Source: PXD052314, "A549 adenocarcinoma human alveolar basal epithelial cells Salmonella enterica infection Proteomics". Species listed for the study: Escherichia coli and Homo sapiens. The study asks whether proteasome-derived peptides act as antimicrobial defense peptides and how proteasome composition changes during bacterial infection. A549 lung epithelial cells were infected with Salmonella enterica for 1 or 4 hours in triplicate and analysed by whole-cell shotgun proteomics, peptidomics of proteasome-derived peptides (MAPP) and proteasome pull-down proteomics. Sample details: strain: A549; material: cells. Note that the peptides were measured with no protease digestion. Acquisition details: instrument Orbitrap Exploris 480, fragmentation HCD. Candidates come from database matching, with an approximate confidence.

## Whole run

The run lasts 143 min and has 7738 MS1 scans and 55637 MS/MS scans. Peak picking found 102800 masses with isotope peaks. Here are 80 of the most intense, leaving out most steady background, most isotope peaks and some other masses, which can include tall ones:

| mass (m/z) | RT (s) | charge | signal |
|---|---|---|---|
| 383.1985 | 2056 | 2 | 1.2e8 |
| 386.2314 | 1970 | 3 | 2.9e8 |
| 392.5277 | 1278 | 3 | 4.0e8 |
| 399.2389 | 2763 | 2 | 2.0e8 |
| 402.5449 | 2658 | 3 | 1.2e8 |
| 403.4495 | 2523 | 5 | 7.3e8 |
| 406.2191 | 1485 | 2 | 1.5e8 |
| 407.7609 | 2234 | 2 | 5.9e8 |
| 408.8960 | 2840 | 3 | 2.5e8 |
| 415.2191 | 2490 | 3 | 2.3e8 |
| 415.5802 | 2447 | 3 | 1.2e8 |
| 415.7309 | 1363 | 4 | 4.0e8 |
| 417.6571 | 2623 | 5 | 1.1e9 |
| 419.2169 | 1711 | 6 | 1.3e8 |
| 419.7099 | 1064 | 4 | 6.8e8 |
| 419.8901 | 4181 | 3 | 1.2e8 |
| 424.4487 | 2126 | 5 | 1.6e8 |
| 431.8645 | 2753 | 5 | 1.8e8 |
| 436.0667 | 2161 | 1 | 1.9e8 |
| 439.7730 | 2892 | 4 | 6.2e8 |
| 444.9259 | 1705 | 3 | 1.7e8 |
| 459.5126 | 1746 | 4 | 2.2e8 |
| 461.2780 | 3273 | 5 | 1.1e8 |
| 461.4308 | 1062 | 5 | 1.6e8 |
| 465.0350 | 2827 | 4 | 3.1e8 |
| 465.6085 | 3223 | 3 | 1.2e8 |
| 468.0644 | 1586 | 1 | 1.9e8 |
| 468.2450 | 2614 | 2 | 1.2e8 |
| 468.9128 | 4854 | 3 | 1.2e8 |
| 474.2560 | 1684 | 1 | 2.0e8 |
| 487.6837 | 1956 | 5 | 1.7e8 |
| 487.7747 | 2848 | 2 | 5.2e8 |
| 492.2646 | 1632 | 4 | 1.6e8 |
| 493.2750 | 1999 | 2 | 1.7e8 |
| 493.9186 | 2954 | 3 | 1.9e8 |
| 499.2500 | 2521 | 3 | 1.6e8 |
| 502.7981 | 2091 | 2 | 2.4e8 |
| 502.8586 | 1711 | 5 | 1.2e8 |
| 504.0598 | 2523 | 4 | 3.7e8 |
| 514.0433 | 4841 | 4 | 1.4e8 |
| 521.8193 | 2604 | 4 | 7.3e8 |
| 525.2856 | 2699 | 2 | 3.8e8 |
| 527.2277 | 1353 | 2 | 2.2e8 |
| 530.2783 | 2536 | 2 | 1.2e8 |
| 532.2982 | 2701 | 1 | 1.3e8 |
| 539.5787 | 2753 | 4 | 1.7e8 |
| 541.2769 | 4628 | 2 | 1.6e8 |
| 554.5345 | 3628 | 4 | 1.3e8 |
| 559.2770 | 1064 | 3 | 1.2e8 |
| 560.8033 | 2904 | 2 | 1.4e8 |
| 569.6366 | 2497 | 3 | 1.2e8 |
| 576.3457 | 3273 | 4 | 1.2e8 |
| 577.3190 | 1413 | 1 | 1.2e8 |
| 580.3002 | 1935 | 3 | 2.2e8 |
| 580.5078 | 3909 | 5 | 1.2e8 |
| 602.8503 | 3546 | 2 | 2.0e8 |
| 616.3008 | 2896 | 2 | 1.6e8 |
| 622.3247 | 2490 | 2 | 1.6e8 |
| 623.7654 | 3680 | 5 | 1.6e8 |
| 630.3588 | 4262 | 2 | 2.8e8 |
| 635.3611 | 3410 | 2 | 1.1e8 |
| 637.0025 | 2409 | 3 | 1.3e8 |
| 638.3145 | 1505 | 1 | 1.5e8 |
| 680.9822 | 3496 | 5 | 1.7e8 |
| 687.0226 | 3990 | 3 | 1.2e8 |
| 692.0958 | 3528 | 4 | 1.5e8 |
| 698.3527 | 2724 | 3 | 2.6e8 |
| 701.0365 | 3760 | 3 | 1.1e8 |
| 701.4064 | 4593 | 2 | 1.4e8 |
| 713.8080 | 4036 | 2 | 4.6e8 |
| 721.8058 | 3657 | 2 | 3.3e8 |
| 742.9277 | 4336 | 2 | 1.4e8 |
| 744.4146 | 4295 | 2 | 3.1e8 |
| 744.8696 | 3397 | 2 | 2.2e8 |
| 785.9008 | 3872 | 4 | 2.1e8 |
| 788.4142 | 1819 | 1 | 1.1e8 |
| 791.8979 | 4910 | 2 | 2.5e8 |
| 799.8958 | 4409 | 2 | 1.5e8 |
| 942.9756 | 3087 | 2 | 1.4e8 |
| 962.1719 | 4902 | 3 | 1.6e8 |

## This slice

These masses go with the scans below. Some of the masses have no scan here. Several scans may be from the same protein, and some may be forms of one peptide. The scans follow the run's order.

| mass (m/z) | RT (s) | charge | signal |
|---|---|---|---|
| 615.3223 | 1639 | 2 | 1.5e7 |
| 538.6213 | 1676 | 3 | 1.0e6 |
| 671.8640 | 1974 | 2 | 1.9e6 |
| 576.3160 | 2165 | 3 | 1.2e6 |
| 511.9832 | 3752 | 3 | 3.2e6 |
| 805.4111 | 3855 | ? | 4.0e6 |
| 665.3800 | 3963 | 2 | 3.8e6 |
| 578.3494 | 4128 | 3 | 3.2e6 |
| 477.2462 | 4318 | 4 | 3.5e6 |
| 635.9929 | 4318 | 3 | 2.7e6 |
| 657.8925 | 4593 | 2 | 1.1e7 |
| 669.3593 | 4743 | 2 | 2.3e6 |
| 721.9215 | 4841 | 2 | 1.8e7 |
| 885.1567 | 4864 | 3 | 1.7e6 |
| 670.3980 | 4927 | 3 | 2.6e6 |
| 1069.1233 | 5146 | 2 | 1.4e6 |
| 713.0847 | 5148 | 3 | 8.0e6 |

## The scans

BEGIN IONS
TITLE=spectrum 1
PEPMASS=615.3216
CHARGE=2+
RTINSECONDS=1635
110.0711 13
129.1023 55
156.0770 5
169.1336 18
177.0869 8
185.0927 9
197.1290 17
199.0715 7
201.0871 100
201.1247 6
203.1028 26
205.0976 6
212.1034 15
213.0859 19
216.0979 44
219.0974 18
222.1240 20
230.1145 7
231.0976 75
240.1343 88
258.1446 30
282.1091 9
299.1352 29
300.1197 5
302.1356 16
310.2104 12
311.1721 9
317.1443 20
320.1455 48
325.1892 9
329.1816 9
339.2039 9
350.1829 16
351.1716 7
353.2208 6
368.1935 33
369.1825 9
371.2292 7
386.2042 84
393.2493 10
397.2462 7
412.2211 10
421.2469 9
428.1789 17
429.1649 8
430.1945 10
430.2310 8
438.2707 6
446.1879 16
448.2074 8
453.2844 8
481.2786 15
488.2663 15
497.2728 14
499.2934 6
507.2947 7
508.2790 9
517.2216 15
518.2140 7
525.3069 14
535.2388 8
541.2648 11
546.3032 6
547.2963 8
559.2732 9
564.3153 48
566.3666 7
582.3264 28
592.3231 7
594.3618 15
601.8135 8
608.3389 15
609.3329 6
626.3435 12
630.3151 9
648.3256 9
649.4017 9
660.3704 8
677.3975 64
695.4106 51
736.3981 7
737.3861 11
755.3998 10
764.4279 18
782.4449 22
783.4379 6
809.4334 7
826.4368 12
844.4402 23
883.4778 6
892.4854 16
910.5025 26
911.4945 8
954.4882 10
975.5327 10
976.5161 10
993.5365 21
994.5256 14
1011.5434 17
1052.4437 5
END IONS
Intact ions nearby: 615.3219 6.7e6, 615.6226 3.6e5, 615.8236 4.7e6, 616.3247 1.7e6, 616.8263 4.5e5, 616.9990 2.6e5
Assignments: y2 at 219.10, y3 at 320.15, y4 at 448.21, y5 at 535.24, y6 at 648.33, y8 at 844.44, b2 at 258.14, b3 at 386.20, b5 at 582.33, b6 at 695.41, b7 at 782.44, b8 at 910.50, b9 at 1011.54, y2-H2O at 201.09, y3-H2O at 302.14, y4-H2O at 430.19, y5-H2O at 517.22, y5-NH3 at 518.21, y6-H2O at 630.32, y8-H2O at 826.44, y9-H2O at 954.49, b2-H2O at 240.13, b3-H2O at 368.19, b3-NH3 at 369.18, b5-H2O at 564.32, b6-H2O at 677.40, b6-H2O++ at 339.20, b7-H2O at 764.43, b8-H2O at 892.49, b9-H2O at 993.54, b9-NH3 at 994.53, b9-H2O++ at 497.27, internal-PV-CO at 169.13, internal-PV at 197.13, internal-LS at 201.12, internal-TE-CO at 203.10, internal-QT-H2O at 212.10, internal-TE-H2O at 213.09, internal-SQ at 216.10, internal-QT at 230.11, internal-TE at 231.10, internal-SQT-H2O at 299.14, internal-LSQ-H2O at 311.17, internal-SQT at 317.14, internal-QPV at 325.19, internal-LSQ at 329.18, internal-PVLS at 397.25, internal-LSQT at 430.23, internal-QPVL at 438.27, internal-SQTE at 446.19, internal-KQPV at 453.28, internal-PVLSQ at 525.31
Leading candidate: EKQPVLSQTEA (99%)

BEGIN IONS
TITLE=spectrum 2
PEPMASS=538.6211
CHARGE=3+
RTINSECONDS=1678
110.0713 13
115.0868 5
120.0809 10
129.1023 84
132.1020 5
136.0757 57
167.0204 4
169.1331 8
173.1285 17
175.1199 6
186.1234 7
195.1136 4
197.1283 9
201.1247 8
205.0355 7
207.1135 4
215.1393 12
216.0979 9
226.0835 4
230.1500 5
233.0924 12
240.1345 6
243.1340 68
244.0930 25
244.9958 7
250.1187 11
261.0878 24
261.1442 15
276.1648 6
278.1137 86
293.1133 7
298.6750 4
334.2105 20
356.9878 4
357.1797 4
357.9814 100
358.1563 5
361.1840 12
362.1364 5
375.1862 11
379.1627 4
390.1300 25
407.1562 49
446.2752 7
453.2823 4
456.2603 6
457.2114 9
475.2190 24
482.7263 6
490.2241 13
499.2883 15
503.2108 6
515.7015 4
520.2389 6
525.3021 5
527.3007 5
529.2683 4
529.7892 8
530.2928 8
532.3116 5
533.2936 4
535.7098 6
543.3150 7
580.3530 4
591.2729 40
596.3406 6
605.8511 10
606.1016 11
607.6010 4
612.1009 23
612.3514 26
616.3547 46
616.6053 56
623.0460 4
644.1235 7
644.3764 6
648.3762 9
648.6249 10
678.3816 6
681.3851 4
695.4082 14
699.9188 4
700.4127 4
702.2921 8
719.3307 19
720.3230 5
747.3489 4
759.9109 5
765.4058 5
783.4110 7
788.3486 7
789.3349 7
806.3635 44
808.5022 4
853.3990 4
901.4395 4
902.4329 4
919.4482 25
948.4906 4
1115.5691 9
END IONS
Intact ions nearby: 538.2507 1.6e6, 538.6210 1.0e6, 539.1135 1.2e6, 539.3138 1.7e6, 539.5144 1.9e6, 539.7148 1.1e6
Assignments: y3 at 361.18, y4 at 490.22, y5 at 591.27, y6 at 719.33, y7 at 806.36, y8 at 919.45, y10 at 1115.57, b2 at 243.13, b4 at 499.29, b5 at 596.34, b5++ at 298.68, b6 at 695.41, y7-H2O at 788.35, y7-NH3 at 789.33, y8-H2O at 901.44, b6-NH3 at 678.38, a2 at 215.14, internal-KQPV at 453.28, internal-PVLSQ at 525.30
Leading candidate: LEKQPVLSQTEARD (99%)

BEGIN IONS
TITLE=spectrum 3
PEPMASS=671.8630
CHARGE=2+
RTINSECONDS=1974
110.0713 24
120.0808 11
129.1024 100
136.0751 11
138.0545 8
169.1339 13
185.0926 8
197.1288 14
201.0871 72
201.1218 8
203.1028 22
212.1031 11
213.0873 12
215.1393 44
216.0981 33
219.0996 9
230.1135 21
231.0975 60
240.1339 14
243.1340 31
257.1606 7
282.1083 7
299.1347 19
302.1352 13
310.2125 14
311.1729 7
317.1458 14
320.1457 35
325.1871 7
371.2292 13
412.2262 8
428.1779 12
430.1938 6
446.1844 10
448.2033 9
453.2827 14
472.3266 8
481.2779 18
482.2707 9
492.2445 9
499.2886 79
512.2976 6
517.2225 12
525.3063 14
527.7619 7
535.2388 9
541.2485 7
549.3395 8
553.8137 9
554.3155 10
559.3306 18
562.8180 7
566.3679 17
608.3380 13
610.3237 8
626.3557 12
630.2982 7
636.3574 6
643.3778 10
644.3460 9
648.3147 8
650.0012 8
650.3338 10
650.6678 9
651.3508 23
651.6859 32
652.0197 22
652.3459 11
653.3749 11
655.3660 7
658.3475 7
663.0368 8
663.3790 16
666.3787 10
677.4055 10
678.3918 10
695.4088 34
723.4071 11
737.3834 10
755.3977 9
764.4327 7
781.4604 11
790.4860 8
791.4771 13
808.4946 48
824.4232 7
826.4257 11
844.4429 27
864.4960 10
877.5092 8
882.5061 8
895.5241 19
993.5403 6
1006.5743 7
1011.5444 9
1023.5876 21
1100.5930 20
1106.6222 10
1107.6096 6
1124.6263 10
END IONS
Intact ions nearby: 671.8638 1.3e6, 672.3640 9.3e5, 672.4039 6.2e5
Against scan 1, this peptide measures about 113.08 Da heavier. Shared peaks include scan 1's y2, y3, y4, y5, y6 and y8. Shifted by that mass: that scan's b2 to 371.23 (b3 here), b3 to 499.29 (b4 here), b5 to 695.41 (b6 here), b6 to 808.49 (b7 here), b7 to 895.52 (b8 here).
Assignments: y2 at 219.10, y3 at 320.15, y4 at 448.20, y5 at 535.24, y6 at 648.31, y8 at 844.44, y10 at 1100.59, b2 at 243.13, b3 at 371.23, b4 at 499.29, b6 at 695.41, b7 at 808.49, b8 at 895.52, b9 at 1023.59, b9++ at 512.30, b10 at 1124.63, b10++ at 562.82, y2-H2O at 201.09, y3-H2O at 302.14, y4-H2O at 430.19, y5-H2O at 517.22, y8-H2O at 826.43, b4-H2O at 481.28, b6-H2O at 677.41, b6-NH3 at 678.39, b7-H2O at 790.49, b7-NH3 at 791.48, b8-H2O at 877.51, b10-H2O at 1106.62, b10-NH3 at 1107.61, b10-H2O++ at 553.81, a2 at 215.14, internal-PV-CO at 169.13, internal-PV at 197.13, internal-LS at 201.12, internal-TE-CO at 203.10, internal-QT-H2O at 212.10, internal-TE-H2O at 213.09, internal-SQ at 216.10, internal-QT at 230.11, internal-TE at 231.10, internal-KQ at 257.16, internal-SQT-H2O at 299.13, internal-PVL at 310.21, internal-SQT at 317.15, internal-QPV at 325.19, internal-KQPV at 453.28, internal-PVLSQ at 525.31, internal-PVLSQT at 626.36, b10-H2O++ isotope at 554.32
Leading candidate: LEKQPVLSQTEA (99%)

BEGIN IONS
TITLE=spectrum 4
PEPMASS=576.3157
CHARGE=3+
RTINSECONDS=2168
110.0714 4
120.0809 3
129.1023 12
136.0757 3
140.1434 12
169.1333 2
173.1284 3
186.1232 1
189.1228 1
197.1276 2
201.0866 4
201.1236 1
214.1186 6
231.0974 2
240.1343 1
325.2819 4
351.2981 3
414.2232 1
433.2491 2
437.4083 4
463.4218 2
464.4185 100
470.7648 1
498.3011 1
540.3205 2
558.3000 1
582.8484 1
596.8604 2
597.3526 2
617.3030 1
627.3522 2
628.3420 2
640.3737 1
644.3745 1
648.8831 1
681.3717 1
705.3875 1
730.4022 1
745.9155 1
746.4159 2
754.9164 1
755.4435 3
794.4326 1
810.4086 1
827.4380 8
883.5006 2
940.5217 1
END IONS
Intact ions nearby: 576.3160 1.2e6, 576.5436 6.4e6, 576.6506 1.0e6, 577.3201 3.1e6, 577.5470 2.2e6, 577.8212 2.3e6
Relative to scan 3, this peptide measures about 384.21 Da heavier. Shifted by that mass, divided by the ion's charge: that scan's b2 to 627.35 (b5 here), b3 to 755.44 (b6 here), b4 to 883.50 (b7 here), b10++ to 754.92 (b13++ here).
Assignments: b4 at 498.30, b5 at 627.35, b6 at 755.44, b7 at 883.50, b9++ at 540.32, b10++ at 596.86, b11++ at 640.37, b13++ at 754.92, y2-H2O at 201.09, b7-H2O++ at 433.25, b13-H2O++ at 745.92, b13-NH3++ at 746.42
Leading candidate: REVLEKQPVLSQTEA (90%)

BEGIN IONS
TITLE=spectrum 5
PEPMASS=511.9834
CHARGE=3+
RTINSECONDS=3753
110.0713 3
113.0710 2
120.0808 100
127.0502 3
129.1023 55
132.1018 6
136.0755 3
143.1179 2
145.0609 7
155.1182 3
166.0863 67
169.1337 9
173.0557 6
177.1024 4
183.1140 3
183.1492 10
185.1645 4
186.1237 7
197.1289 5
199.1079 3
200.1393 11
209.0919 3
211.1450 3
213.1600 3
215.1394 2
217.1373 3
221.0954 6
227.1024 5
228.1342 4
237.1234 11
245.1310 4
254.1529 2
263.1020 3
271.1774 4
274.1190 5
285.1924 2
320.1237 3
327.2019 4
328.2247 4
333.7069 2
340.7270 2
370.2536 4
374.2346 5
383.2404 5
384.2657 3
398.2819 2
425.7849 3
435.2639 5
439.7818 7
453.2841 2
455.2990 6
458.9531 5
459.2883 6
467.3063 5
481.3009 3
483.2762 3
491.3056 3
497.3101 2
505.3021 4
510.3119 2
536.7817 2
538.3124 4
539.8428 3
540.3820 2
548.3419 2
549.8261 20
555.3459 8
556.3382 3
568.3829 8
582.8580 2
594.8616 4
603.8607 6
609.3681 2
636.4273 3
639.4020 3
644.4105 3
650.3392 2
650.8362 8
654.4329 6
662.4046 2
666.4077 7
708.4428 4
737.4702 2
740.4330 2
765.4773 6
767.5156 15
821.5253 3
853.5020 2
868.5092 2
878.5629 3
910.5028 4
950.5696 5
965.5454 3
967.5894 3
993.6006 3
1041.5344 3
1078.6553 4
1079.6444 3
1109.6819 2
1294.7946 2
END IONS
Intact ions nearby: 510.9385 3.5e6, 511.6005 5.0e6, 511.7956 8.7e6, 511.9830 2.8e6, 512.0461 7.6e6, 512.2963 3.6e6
Assignments: y1 at 132.10, y3 at 328.22, y11++ at 662.40, b2 at 211.15, b5 at 609.37, b6 at 708.44, b7 at 821.53, b8 at 950.57, b9 at 1078.66, b9++ at 539.84, b10++ at 603.86, y2-H2O at 213.16, b10-H2O++ at 594.86, a2 at 183.15
Leading candidate: PLLREVLEKQPVL (90%)

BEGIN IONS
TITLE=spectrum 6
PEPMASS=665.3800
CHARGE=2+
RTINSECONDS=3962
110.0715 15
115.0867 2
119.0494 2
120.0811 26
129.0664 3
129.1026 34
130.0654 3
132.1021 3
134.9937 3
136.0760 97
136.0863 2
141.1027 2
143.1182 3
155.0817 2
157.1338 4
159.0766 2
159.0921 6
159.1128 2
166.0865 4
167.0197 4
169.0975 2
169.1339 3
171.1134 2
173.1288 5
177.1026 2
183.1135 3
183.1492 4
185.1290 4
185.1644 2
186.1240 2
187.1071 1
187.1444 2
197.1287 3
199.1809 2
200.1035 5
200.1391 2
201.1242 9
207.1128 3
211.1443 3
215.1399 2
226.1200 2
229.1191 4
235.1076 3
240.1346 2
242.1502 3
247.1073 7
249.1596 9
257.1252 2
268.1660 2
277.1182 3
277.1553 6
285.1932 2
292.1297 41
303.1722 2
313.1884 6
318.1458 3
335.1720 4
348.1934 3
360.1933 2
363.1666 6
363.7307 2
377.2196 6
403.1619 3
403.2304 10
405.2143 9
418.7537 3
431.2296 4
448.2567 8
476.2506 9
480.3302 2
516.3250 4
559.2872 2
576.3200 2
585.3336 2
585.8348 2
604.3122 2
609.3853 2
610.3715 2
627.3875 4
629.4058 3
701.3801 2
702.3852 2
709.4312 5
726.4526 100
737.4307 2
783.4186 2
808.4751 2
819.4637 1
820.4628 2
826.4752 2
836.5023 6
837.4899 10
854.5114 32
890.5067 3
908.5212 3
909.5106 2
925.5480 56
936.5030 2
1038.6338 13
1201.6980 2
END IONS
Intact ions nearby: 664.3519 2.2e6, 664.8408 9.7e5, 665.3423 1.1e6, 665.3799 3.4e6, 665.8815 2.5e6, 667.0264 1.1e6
Assignments: y3 at 403.23, y5 at 629.41, y6 at 726.45, y6++ at 363.73, y7 at 854.51, y8 at 925.55, y9 at 1038.63, y10 at 1201.70, b2 at 129.07, b3 at 292.13, b4 at 405.21, b5 at 476.25, b6 at 604.31, y2-H2O at 229.12, y6-NH3 at 709.43, y7-H2O at 836.50, y7-NH3 at 837.49, y7-H2O++ at 418.75, y8-NH3 at 908.52, a4 at 377.22, a5 at 448.26, internal-LA-CO at 157.13, internal-PL-CO at 183.15, internal-LA at 185.13, internal-AQ at 200.10, internal-AY-CO at 207.11, internal-PL at 211.14, internal-QP at 226.12, internal-AY at 235.11, internal-YL-CO at 249.16, internal-YL at 277.16, internal-LAQ at 313.19, internal-AYL at 348.19, internal-PLLR at 480.33, Y immonium at 136.08
Leading candidate: GAYLAQPLLREV (99%)

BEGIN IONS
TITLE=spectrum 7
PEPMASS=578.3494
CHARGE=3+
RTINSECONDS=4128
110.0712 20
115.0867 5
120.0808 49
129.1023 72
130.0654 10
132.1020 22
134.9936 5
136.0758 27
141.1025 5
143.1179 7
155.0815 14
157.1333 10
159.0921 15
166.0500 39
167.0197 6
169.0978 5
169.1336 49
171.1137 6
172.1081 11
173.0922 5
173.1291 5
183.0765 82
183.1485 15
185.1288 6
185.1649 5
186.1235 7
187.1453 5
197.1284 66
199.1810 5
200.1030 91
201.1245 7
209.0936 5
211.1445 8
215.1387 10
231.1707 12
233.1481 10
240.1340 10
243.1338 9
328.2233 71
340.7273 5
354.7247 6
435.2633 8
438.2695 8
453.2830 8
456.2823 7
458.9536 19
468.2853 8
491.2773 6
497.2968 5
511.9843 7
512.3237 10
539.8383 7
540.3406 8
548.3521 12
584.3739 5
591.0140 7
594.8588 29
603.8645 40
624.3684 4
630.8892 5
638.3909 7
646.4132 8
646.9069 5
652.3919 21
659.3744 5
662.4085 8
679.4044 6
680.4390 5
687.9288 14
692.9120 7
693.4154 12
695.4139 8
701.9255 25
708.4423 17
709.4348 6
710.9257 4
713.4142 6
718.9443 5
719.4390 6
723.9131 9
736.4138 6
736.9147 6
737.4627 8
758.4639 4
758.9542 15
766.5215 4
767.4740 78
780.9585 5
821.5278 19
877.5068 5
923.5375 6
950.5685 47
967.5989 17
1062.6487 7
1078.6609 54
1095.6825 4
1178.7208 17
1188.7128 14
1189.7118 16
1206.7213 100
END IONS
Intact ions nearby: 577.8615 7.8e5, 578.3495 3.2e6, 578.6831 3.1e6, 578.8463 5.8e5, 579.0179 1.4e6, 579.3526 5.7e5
Compared with scan 5, this peptide measures about 199.10 Da heavier. Recurring here: that scan's y1, y3 and y11++.
Assignments: y1 at 132.10, y2 at 231.17, y3 at 328.22, y4 at 456.28, y5 at 584.37, y6 at 713.41, y11++ at 662.41, y12++ at 718.94, y13++ at 767.47, y13+++ at 511.98, b2 at 200.10, y4-H2O at 438.27, y6-H2O at 695.41, y13-H2O++ at 758.46, y13-NH3++ at 758.95, b2-NH3 at 183.08, a2 at 172.11, internal-KQPV at 453.28, internal-PLLREV at 708.44, y13+++ isotope at 512.32
Leading candidate: AQPLLREVLEKQPVL (99%)

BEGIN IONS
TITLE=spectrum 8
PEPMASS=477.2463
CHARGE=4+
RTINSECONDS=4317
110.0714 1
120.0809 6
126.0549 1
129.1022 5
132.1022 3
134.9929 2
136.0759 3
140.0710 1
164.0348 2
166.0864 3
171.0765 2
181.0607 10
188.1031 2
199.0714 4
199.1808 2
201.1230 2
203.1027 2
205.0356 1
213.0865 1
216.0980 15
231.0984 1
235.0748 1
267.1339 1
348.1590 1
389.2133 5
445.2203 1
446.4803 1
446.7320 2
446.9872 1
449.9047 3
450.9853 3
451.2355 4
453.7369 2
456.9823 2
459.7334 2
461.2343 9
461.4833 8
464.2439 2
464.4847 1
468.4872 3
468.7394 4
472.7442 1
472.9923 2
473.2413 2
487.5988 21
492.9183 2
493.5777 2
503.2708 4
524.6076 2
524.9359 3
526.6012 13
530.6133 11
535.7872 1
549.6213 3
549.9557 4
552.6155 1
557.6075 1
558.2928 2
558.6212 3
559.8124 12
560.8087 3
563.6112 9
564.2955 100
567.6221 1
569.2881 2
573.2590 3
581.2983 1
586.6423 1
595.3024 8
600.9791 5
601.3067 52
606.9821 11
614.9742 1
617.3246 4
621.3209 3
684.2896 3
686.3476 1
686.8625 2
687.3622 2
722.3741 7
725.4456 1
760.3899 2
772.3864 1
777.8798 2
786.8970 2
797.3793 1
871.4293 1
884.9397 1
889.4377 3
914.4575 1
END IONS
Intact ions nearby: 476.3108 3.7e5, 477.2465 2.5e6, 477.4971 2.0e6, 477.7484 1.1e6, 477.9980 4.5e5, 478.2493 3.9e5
Assignments: y1 at 132.10, y5 at 621.32, y6++ at 389.21, y7++ at 453.74, y8++ at 503.27, y9++ at 559.81, y10++ at 617.32, y12+++ at 487.60, y13+++ at 530.61, y14+++ at 564.30, y15+++ at 606.98, b2 at 216.10, y6-NH3 at 760.39, y7-NH3 at 889.44, y7-NH3++ at 445.22, y11-NH3++ at 686.86, y13-NH3++ at 786.90, b2-NH3 at 199.07, a2 at 188.10, prec-H2O++++ at 472.74, prec-NH3++++ at 472.99, internal-TE-CO at 203.10, internal-TE-H2O at 213.09, internal-TE at 231.10, prec-NH3++++ isotope at 473.24, y11-NH3++ isotope at 687.36
Leading candidate: SQTEARDLVERCMRVL (99%)

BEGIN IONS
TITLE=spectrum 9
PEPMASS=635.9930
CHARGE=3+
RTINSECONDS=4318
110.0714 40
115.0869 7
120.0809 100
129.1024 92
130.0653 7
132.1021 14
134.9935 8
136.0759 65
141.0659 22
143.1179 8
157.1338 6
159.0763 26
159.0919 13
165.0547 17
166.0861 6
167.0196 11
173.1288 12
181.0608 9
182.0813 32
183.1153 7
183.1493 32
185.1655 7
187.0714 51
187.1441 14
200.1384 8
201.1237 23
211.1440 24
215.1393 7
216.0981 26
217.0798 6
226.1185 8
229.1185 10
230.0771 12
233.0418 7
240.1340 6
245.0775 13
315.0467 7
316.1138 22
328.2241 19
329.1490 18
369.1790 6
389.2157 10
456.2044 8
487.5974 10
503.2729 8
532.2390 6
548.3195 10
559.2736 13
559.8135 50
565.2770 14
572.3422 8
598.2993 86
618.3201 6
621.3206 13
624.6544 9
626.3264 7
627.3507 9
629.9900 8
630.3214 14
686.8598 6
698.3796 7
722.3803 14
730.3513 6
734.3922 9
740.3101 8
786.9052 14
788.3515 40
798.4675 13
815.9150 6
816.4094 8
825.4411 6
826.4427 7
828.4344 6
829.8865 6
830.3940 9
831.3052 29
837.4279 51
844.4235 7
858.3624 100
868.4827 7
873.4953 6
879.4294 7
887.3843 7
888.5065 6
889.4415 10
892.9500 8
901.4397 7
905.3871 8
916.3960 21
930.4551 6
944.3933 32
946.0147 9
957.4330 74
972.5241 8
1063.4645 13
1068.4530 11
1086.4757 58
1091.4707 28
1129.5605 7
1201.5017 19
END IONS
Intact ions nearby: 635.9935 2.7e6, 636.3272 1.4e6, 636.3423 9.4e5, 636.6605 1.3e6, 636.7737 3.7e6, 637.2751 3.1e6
The same neutral mass as scan 8, in a different charge state and at about the same time. Shared peaks include scan 8's b2, y1, y5, y6++, y8++ and y9++.
Assignments: y1 at 132.10, y5 at 621.32, y6++ at 389.22, y8++ at 503.27, y9++ at 559.81, b2 at 216.10, b7 at 788.35, b8 at 901.44, b10 at 1129.56, b10++ at 565.28, y7-NH3 at 889.44, y11-NH3++ at 686.86, y12-NH3++ at 722.38, y13-NH3++ at 786.91, y14-NH3++ at 837.43, b14-NH3++ at 829.89, b15-NH3++ at 879.43, prec-H2O+++ at 629.99, prec-NH3+++ at 630.32, b14-NH3++ isotope at 830.39
Leading candidate: SQTEARDLVERCMRVL (90%)

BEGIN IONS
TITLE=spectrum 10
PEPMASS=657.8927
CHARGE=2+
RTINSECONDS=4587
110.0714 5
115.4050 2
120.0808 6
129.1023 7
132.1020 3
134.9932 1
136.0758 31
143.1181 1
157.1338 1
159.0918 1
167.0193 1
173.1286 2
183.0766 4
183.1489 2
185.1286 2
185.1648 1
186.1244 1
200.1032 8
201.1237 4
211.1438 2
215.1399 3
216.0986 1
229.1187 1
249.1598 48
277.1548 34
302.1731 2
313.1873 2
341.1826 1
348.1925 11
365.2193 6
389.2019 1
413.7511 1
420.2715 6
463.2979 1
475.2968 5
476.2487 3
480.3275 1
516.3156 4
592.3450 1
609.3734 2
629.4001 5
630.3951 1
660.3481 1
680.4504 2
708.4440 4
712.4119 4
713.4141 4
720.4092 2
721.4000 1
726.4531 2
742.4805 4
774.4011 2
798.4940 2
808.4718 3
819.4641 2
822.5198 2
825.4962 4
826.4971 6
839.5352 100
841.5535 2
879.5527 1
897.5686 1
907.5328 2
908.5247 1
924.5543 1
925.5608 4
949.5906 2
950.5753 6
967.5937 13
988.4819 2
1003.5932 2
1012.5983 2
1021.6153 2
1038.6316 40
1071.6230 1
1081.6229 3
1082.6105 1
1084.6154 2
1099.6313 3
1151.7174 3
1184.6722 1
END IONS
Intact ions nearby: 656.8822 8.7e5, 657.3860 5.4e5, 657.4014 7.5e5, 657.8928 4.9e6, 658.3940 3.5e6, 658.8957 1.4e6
Assignments: y1 at 132.10, y4 at 516.32, y5 at 629.40, y6 at 742.48, y7 at 839.54, y7++ at 420.27, y8 at 967.59, y9 at 1038.63, y10 at 1151.72, b2 at 277.15, b3 at 348.19, b4 at 476.25, b9 at 1084.62, b10++ at 592.35, y8-H2O at 949.59, y8-NH3 at 950.58, y8-H2O++ at 475.30, a2 at 249.16, internal-LA-CO at 157.13, internal-PL-CO at 183.15, internal-LA at 185.13, internal-AQ at 200.10, internal-EV-CO at 201.12, internal-PL at 211.14, internal-EV at 229.12, internal-LAQ at 313.19, internal-PLLR at 480.33, internal-PLLRE at 609.37, internal-PLLREV at 708.44, Y immonium at 136.08
Leading candidate: YLAQPLLREVL (99%)

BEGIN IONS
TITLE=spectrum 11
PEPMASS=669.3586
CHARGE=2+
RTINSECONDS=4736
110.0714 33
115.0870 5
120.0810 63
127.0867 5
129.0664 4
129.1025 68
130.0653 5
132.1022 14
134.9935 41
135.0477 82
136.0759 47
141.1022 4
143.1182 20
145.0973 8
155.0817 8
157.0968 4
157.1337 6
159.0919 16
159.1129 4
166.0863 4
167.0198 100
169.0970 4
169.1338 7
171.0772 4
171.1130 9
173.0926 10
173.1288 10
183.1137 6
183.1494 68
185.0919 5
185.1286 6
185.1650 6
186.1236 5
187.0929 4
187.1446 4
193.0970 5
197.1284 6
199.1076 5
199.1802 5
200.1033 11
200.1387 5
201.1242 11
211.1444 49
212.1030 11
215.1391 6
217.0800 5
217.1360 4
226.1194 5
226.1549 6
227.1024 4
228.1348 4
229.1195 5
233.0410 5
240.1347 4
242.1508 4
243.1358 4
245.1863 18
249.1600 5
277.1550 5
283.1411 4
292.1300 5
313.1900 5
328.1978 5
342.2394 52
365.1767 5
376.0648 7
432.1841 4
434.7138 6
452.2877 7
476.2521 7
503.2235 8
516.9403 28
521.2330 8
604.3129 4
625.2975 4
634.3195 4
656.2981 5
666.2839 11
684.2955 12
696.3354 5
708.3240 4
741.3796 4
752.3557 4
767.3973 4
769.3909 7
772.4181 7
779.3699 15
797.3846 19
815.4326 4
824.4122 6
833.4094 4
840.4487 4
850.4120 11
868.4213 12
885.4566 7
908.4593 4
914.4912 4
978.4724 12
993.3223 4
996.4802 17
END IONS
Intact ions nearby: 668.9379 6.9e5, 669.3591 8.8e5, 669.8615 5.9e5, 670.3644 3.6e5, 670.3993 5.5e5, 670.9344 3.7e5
Assignments: y1 at 132.10, y2 at 245.19, y3 at 342.24, b2 at 173.09, b6 at 521.23, b7 at 684.30, b8 at 797.38, b9 at 868.42, b10 at 996.48, y4-H2O at 452.29, b2-H2O at 155.08, b3-H2O at 212.10, b5-H2O at 432.18, b6-H2O at 503.22, b7-H2O at 666.28, b8-H2O at 779.37, b9-H2O at 850.41, b10-H2O at 978.47, a2 at 145.10, a8 at 769.39, internal-YGA at 292.13, internal-LAQ at 313.19, internal-YLAQ at 476.25, Y immonium at 136.08
Leading candidate: ATGYGAYLAQPLL (99%)

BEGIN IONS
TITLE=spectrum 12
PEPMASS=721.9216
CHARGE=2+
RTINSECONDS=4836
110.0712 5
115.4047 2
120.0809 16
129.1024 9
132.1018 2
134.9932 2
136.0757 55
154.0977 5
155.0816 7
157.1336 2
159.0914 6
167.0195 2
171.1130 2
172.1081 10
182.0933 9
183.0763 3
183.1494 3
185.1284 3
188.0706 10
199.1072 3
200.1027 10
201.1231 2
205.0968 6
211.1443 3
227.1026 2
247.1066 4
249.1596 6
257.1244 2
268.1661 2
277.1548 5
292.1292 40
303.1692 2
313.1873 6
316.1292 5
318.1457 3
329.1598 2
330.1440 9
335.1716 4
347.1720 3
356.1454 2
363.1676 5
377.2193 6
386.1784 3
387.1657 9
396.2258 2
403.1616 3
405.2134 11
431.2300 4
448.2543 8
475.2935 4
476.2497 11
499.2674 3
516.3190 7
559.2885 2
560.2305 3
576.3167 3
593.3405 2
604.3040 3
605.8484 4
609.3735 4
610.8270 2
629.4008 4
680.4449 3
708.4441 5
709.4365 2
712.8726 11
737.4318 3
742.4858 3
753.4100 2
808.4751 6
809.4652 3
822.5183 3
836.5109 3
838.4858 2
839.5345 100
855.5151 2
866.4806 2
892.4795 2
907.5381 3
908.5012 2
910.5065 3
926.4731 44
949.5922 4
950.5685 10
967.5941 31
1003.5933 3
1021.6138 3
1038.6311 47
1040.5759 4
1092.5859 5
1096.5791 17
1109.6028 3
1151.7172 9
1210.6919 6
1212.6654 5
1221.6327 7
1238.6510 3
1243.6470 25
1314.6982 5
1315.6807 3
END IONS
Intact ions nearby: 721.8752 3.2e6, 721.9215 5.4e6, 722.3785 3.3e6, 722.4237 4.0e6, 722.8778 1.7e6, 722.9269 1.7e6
Against scan 6, the neutral mass is about 113.08 Da heavier. Shared peaks include that scan's b3, b4, b5 and b6. Moved by the same mass: scan 6's y3 to 516.32 (y4 here), y5 to 742.49 (y6 here), y6 to 839.53 (y7 here), y7 to 967.59 (y8 here), y8 to 1038.63 (y9 here).
Assignments: y1 at 132.10, y4 at 516.32, y5 at 629.40, y6 at 742.49, y7 at 839.53, y8 at 967.59, y9 at 1038.63, y10 at 1151.72, b3 at 292.13, b4 at 405.21, b5 at 476.25, b6 at 604.30, b11 at 1212.67, y7-NH3 at 822.52, y8-H2O at 949.59, y8-NH3 at 950.57, y8-H2O++ at 475.29, y9-NH3 at 1021.61, b9-NH3 at 910.51, a4 at 377.22, a5 at 448.25, a6 at 576.32, internal-LA-CO at 157.13, internal-AQ-CO at 172.11, internal-PL-CO at 183.15, internal-LA at 185.13, internal-AQ at 200.10, internal-PL at 211.14, internal-YL-CO at 249.16, internal-YL at 277.15, internal-LAQ at 313.19, internal-PLLRE at 609.37, internal-PLLREV at 708.44, Y immonium at 136.08
Leading candidate: GAYLAQPLLREVL (99%)

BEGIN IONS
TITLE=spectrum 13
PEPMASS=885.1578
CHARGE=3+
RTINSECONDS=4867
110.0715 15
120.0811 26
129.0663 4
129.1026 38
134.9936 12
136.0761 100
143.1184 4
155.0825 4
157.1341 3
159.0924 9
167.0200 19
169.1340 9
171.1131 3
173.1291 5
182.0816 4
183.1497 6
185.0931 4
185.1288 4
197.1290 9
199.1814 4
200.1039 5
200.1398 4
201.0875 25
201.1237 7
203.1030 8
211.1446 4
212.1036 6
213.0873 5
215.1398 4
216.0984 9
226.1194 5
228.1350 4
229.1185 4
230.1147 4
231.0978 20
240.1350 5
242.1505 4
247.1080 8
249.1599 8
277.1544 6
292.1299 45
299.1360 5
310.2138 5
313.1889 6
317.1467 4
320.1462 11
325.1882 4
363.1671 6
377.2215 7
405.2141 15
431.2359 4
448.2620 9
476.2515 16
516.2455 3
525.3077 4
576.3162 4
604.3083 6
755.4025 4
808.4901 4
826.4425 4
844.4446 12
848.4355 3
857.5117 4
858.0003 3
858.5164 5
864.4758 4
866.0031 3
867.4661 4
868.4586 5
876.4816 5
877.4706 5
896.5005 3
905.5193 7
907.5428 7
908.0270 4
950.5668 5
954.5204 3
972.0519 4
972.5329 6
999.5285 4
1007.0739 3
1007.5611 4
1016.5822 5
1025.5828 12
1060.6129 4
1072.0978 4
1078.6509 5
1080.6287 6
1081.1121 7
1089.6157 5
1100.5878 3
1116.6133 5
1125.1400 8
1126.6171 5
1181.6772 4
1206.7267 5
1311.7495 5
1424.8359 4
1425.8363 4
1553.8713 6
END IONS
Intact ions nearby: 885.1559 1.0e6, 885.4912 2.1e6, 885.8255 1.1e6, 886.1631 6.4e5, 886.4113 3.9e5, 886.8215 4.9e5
Compared with scan 12, the neutral mass is about 1210.62 Da heavier. The peaks in common include scan 12's b3, b4, b5 and b6.
Assignments: y3 at 320.15, y8 at 844.44, y10 at 1100.59, y18++ at 1025.58, y19++ at 1089.62, y20++ at 1125.14, y21++ at 1181.68, b2 at 129.07, b3 at 292.13, b4 at 405.21, b5 at 476.25, b6 at 604.31, b12 at 1311.75, b13 at 1424.84, b14 at 1553.87, b16++ at 905.52, y2-H2O at 201.09, y8-H2O at 826.44, y18-H2O++ at 1016.58, y19-NH3++ at 1081.11, y20-NH3++ at 1116.61, a4 at 377.22, a6 at 576.32, internal-SQT-H2O at 299.14, internal-PVL at 310.21, internal-LAQ at 313.19, internal-SQT at 317.15, internal-QPV at 325.19, internal-PVLSQ at 525.31, Y immonium at 136.08, b13 isotope at 1425.84
Leading candidate: GAYLAQPLLREVLEKQPVLSQTEA (90%)

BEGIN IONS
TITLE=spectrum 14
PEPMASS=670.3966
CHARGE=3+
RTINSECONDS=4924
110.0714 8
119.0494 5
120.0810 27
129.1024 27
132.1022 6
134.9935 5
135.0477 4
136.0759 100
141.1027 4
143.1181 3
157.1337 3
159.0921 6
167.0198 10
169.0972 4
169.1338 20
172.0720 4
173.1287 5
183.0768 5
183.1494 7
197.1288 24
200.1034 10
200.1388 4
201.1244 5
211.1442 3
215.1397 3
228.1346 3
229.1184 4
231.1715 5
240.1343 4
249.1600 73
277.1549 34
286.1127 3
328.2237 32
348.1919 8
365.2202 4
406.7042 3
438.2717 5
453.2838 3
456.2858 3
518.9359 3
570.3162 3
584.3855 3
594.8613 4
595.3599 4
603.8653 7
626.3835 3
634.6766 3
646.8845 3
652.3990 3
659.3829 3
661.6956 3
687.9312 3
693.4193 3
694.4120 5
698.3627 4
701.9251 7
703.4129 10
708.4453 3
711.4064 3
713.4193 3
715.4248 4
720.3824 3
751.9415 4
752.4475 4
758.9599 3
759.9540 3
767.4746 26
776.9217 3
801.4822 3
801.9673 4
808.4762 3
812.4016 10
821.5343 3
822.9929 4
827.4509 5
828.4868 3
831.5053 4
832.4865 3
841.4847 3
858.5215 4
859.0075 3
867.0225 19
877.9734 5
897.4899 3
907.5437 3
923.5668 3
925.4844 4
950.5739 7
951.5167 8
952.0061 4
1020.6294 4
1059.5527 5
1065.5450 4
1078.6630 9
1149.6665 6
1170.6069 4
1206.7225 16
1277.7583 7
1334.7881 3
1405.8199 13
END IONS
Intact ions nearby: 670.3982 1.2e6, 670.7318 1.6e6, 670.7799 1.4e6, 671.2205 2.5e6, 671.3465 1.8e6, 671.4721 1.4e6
Compared with scan 7, this peptide measures about 276.14 Da heavier. The peaks in common include that scan's y1, y2, y3, y4, y5, y6 and y13++.
Assignments: y1 at 132.10, y2 at 231.17, y3 at 328.22, y4 at 456.29, y5 at 584.39, y6 at 713.42, y13++ at 767.47, y14++ at 831.51, y15++ at 867.02, y16++ at 923.57, b2 at 277.15, b3 at 348.19, b14++ at 841.48, y4-H2O at 438.27, y13-NH3++ at 758.96, y14-NH3++ at 822.99, y15-NH3++ at 858.52, b14-H2O++ at 832.49, a2 at 249.16, internal-PV-CO at 169.13, internal-PL-CO at 183.15, internal-PV at 197.13, internal-AQ at 200.10, internal-EV-CO at 201.12, internal-PL at 211.14, internal-EV at 229.12, internal-KQPV at 453.28, internal-PLLREV at 708.45, Y immonium at 136.08
Leading candidate: YLAQPLLREVLEKQPVL (99%)

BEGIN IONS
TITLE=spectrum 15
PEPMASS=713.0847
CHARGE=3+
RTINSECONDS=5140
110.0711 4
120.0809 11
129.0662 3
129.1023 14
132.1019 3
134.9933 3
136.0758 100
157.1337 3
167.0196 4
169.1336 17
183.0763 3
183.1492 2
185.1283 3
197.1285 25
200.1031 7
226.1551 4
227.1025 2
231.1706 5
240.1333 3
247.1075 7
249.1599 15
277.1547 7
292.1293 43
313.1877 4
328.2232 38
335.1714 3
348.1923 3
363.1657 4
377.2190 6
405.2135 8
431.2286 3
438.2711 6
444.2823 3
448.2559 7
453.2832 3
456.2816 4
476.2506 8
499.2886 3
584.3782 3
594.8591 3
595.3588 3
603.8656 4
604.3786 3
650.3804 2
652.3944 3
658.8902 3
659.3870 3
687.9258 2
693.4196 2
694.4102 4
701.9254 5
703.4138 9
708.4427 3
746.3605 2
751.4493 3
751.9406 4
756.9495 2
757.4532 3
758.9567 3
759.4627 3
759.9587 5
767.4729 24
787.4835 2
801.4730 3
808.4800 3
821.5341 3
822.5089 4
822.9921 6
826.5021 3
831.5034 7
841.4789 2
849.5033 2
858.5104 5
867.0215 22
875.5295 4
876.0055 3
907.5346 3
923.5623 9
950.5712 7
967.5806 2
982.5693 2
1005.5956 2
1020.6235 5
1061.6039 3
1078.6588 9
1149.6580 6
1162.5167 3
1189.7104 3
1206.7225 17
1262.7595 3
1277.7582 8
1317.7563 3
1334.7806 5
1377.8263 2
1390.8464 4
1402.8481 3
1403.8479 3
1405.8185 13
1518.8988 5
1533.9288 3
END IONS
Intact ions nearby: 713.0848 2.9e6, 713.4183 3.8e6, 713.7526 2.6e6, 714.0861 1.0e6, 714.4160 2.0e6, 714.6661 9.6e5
Compared with scan 14, the neutral mass is about 128.06 Da heavier. The peaks in common include that scan's y2, y3, y4, y5, y13++, y14++, y15++ and y16++. Shifted by that mass: that scan's b2 to 405.21 (b4 here), b3 to 476.25 (b5 here).
Assignments: y1 at 132.10, y2 at 231.17, y3 at 328.22, y4 at 456.28, y5 at 584.38, y7 at 826.50, y13 at 1533.93, y13++ at 767.47, y14++ at 831.50, y15++ at 867.02, y16++ at 923.56, b2 at 129.07, b3 at 292.13, b4 at 405.21, b5 at 476.25, b15++ at 841.48, y4-H2O at 438.27, y13-NH3++ at 758.96, y14-NH3++ at 822.99, y15-NH3++ at 858.51, a4 at 377.22, a5 at 448.26, internal-LA-CO at 157.13, internal-PV-CO at 169.13, internal-LA at 185.13, internal-PV at 197.13, internal-AQ at 200.10, internal-YL-CO at 249.16, internal-YL at 277.15, internal-LAQ at 313.19, internal-AYL at 348.19, internal-KQPV at 453.28, internal-LEKQ at 499.29, internal-PLLREV at 708.44, Y immonium at 136.08, y13-NH3++ isotope at 759.46, y13-NH3++ 2nd isotope at 759.96
Leading candidate: GAYLAQPLLREVLEKQPVL (99%)

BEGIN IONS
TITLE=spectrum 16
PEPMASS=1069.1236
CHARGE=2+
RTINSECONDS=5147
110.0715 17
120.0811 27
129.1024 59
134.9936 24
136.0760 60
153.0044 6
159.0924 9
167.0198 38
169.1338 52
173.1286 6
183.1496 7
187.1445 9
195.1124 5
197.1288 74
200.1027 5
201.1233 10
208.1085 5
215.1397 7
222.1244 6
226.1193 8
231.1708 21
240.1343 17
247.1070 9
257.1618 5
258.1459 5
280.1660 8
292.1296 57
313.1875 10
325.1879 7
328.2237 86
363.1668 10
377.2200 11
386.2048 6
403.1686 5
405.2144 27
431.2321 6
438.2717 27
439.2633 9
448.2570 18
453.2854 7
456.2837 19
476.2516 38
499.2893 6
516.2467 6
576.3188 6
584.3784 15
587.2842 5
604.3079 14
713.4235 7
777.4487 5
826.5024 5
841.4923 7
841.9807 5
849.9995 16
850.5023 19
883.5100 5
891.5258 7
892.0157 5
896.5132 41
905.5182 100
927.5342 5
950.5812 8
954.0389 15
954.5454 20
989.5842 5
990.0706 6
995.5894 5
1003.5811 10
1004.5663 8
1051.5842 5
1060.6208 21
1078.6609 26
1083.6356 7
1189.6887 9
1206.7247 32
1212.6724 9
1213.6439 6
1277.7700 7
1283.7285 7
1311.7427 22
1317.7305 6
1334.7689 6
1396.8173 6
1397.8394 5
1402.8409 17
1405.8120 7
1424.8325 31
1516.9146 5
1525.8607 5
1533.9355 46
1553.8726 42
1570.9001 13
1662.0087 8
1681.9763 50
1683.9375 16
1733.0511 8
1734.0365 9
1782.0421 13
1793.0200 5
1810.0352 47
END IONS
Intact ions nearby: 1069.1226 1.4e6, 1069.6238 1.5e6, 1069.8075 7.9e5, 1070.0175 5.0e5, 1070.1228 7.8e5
Same neutral mass as scan 15, at another charge and at about the same time. The peaks in common include scan 15's b5, b15++, y2, y3, y4, y5, y7 and y13.
Assignments: y2 at 231.17, y3 at 328.22, y4 at 456.28, y5 at 584.38, y6 at 713.42, y7 at 826.50, y13 at 1533.94, y14 at 1662.01, y15 at 1733.05, b3 at 292.13, b4 at 405.21, b5 at 476.25, b6 at 604.31, b9 at 927.53, b10 at 1083.64, b11 at 1212.67, b12 at 1311.74, b13 at 1424.83, b14 at 1553.87, b14++ at 777.45, b15 at 1681.98, b15++ at 841.49, b16 at 1810.04, b16++ at 905.52, b17++ at 954.04, b18++ at 1003.58, y4-H2O at 438.27, y4-NH3 at 439.26, y13-NH3 at 1516.91, b6-NH3 at 587.28, b16-NH3 at 1793.02, b16-H2O++ at 896.51, a4 at 377.22, a5 at 448.26, a6 at 576.32, a16 at 1782.04, prec-NH3++ at 1060.62, internal-PV-CO at 169.13, internal-PV at 197.13, internal-AQ at 200.10, internal-QP at 226.12, internal-EK-H2O at 240.13, internal-KQ at 257.16, internal-EK at 258.15, internal-LAQ at 313.19, internal-QPV at 325.19, internal-EKQ at 386.20, internal-KQPV at 453.29, internal-LEKQ at 499.29, Y immonium at 136.08, b17++ isotope at 954.55
Leading candidate: GAYLAQPLLREVLEKQPVL (99%)

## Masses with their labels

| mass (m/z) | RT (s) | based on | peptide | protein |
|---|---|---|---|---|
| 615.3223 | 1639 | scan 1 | EKQPVLSQTEA | PSMB4 |
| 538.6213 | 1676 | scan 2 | LEKQPVLSQTEARD | PSMB4 |
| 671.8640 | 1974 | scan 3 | LEKQPVLSQTEA | PSMB4 |
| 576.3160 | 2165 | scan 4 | REVLEKQPVLSQTEA | PSMB4 |
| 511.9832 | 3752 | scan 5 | PLLREVLEKQPVL | PSMB4 |
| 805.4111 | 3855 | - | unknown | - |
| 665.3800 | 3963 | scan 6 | GAYLAQPLLREV | PSMB4 |
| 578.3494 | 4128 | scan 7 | AQPLLREVLEKQPVL | PSMB4 |
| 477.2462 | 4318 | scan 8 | SQTEARDLVERCMRVL | PSMB4 |
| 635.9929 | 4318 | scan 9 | SQTEARDLVERCMRVL | PSMB4 |
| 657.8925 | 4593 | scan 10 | YLAQPLLREVL | PSMB4 |
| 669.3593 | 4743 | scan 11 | ATGYGAYLAQPLL | PSMB4 |
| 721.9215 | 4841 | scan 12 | GAYLAQPLLREVL | PSMB4 |
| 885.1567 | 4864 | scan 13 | GAYLAQPLLREVLEKQPVLSQTEA | PSMB4 |
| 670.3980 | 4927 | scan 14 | YLAQPLLREVLEKQPVL | PSMB4 |
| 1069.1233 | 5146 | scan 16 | GAYLAQPLLREVLEKQPVL | PSMB4 |
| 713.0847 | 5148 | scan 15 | GAYLAQPLLREVLEKQPVL | PSMB4 |

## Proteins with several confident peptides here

- Scans 1, 2, 3, 4, 5, 6, 7, 8, 9, 10, 11, 12, 13, 14, 15 and 16: 14 peptides of Proteasome subunit beta type-4 (PSMB4, P28070). These scans cover residues 183-221 of its 264 residues.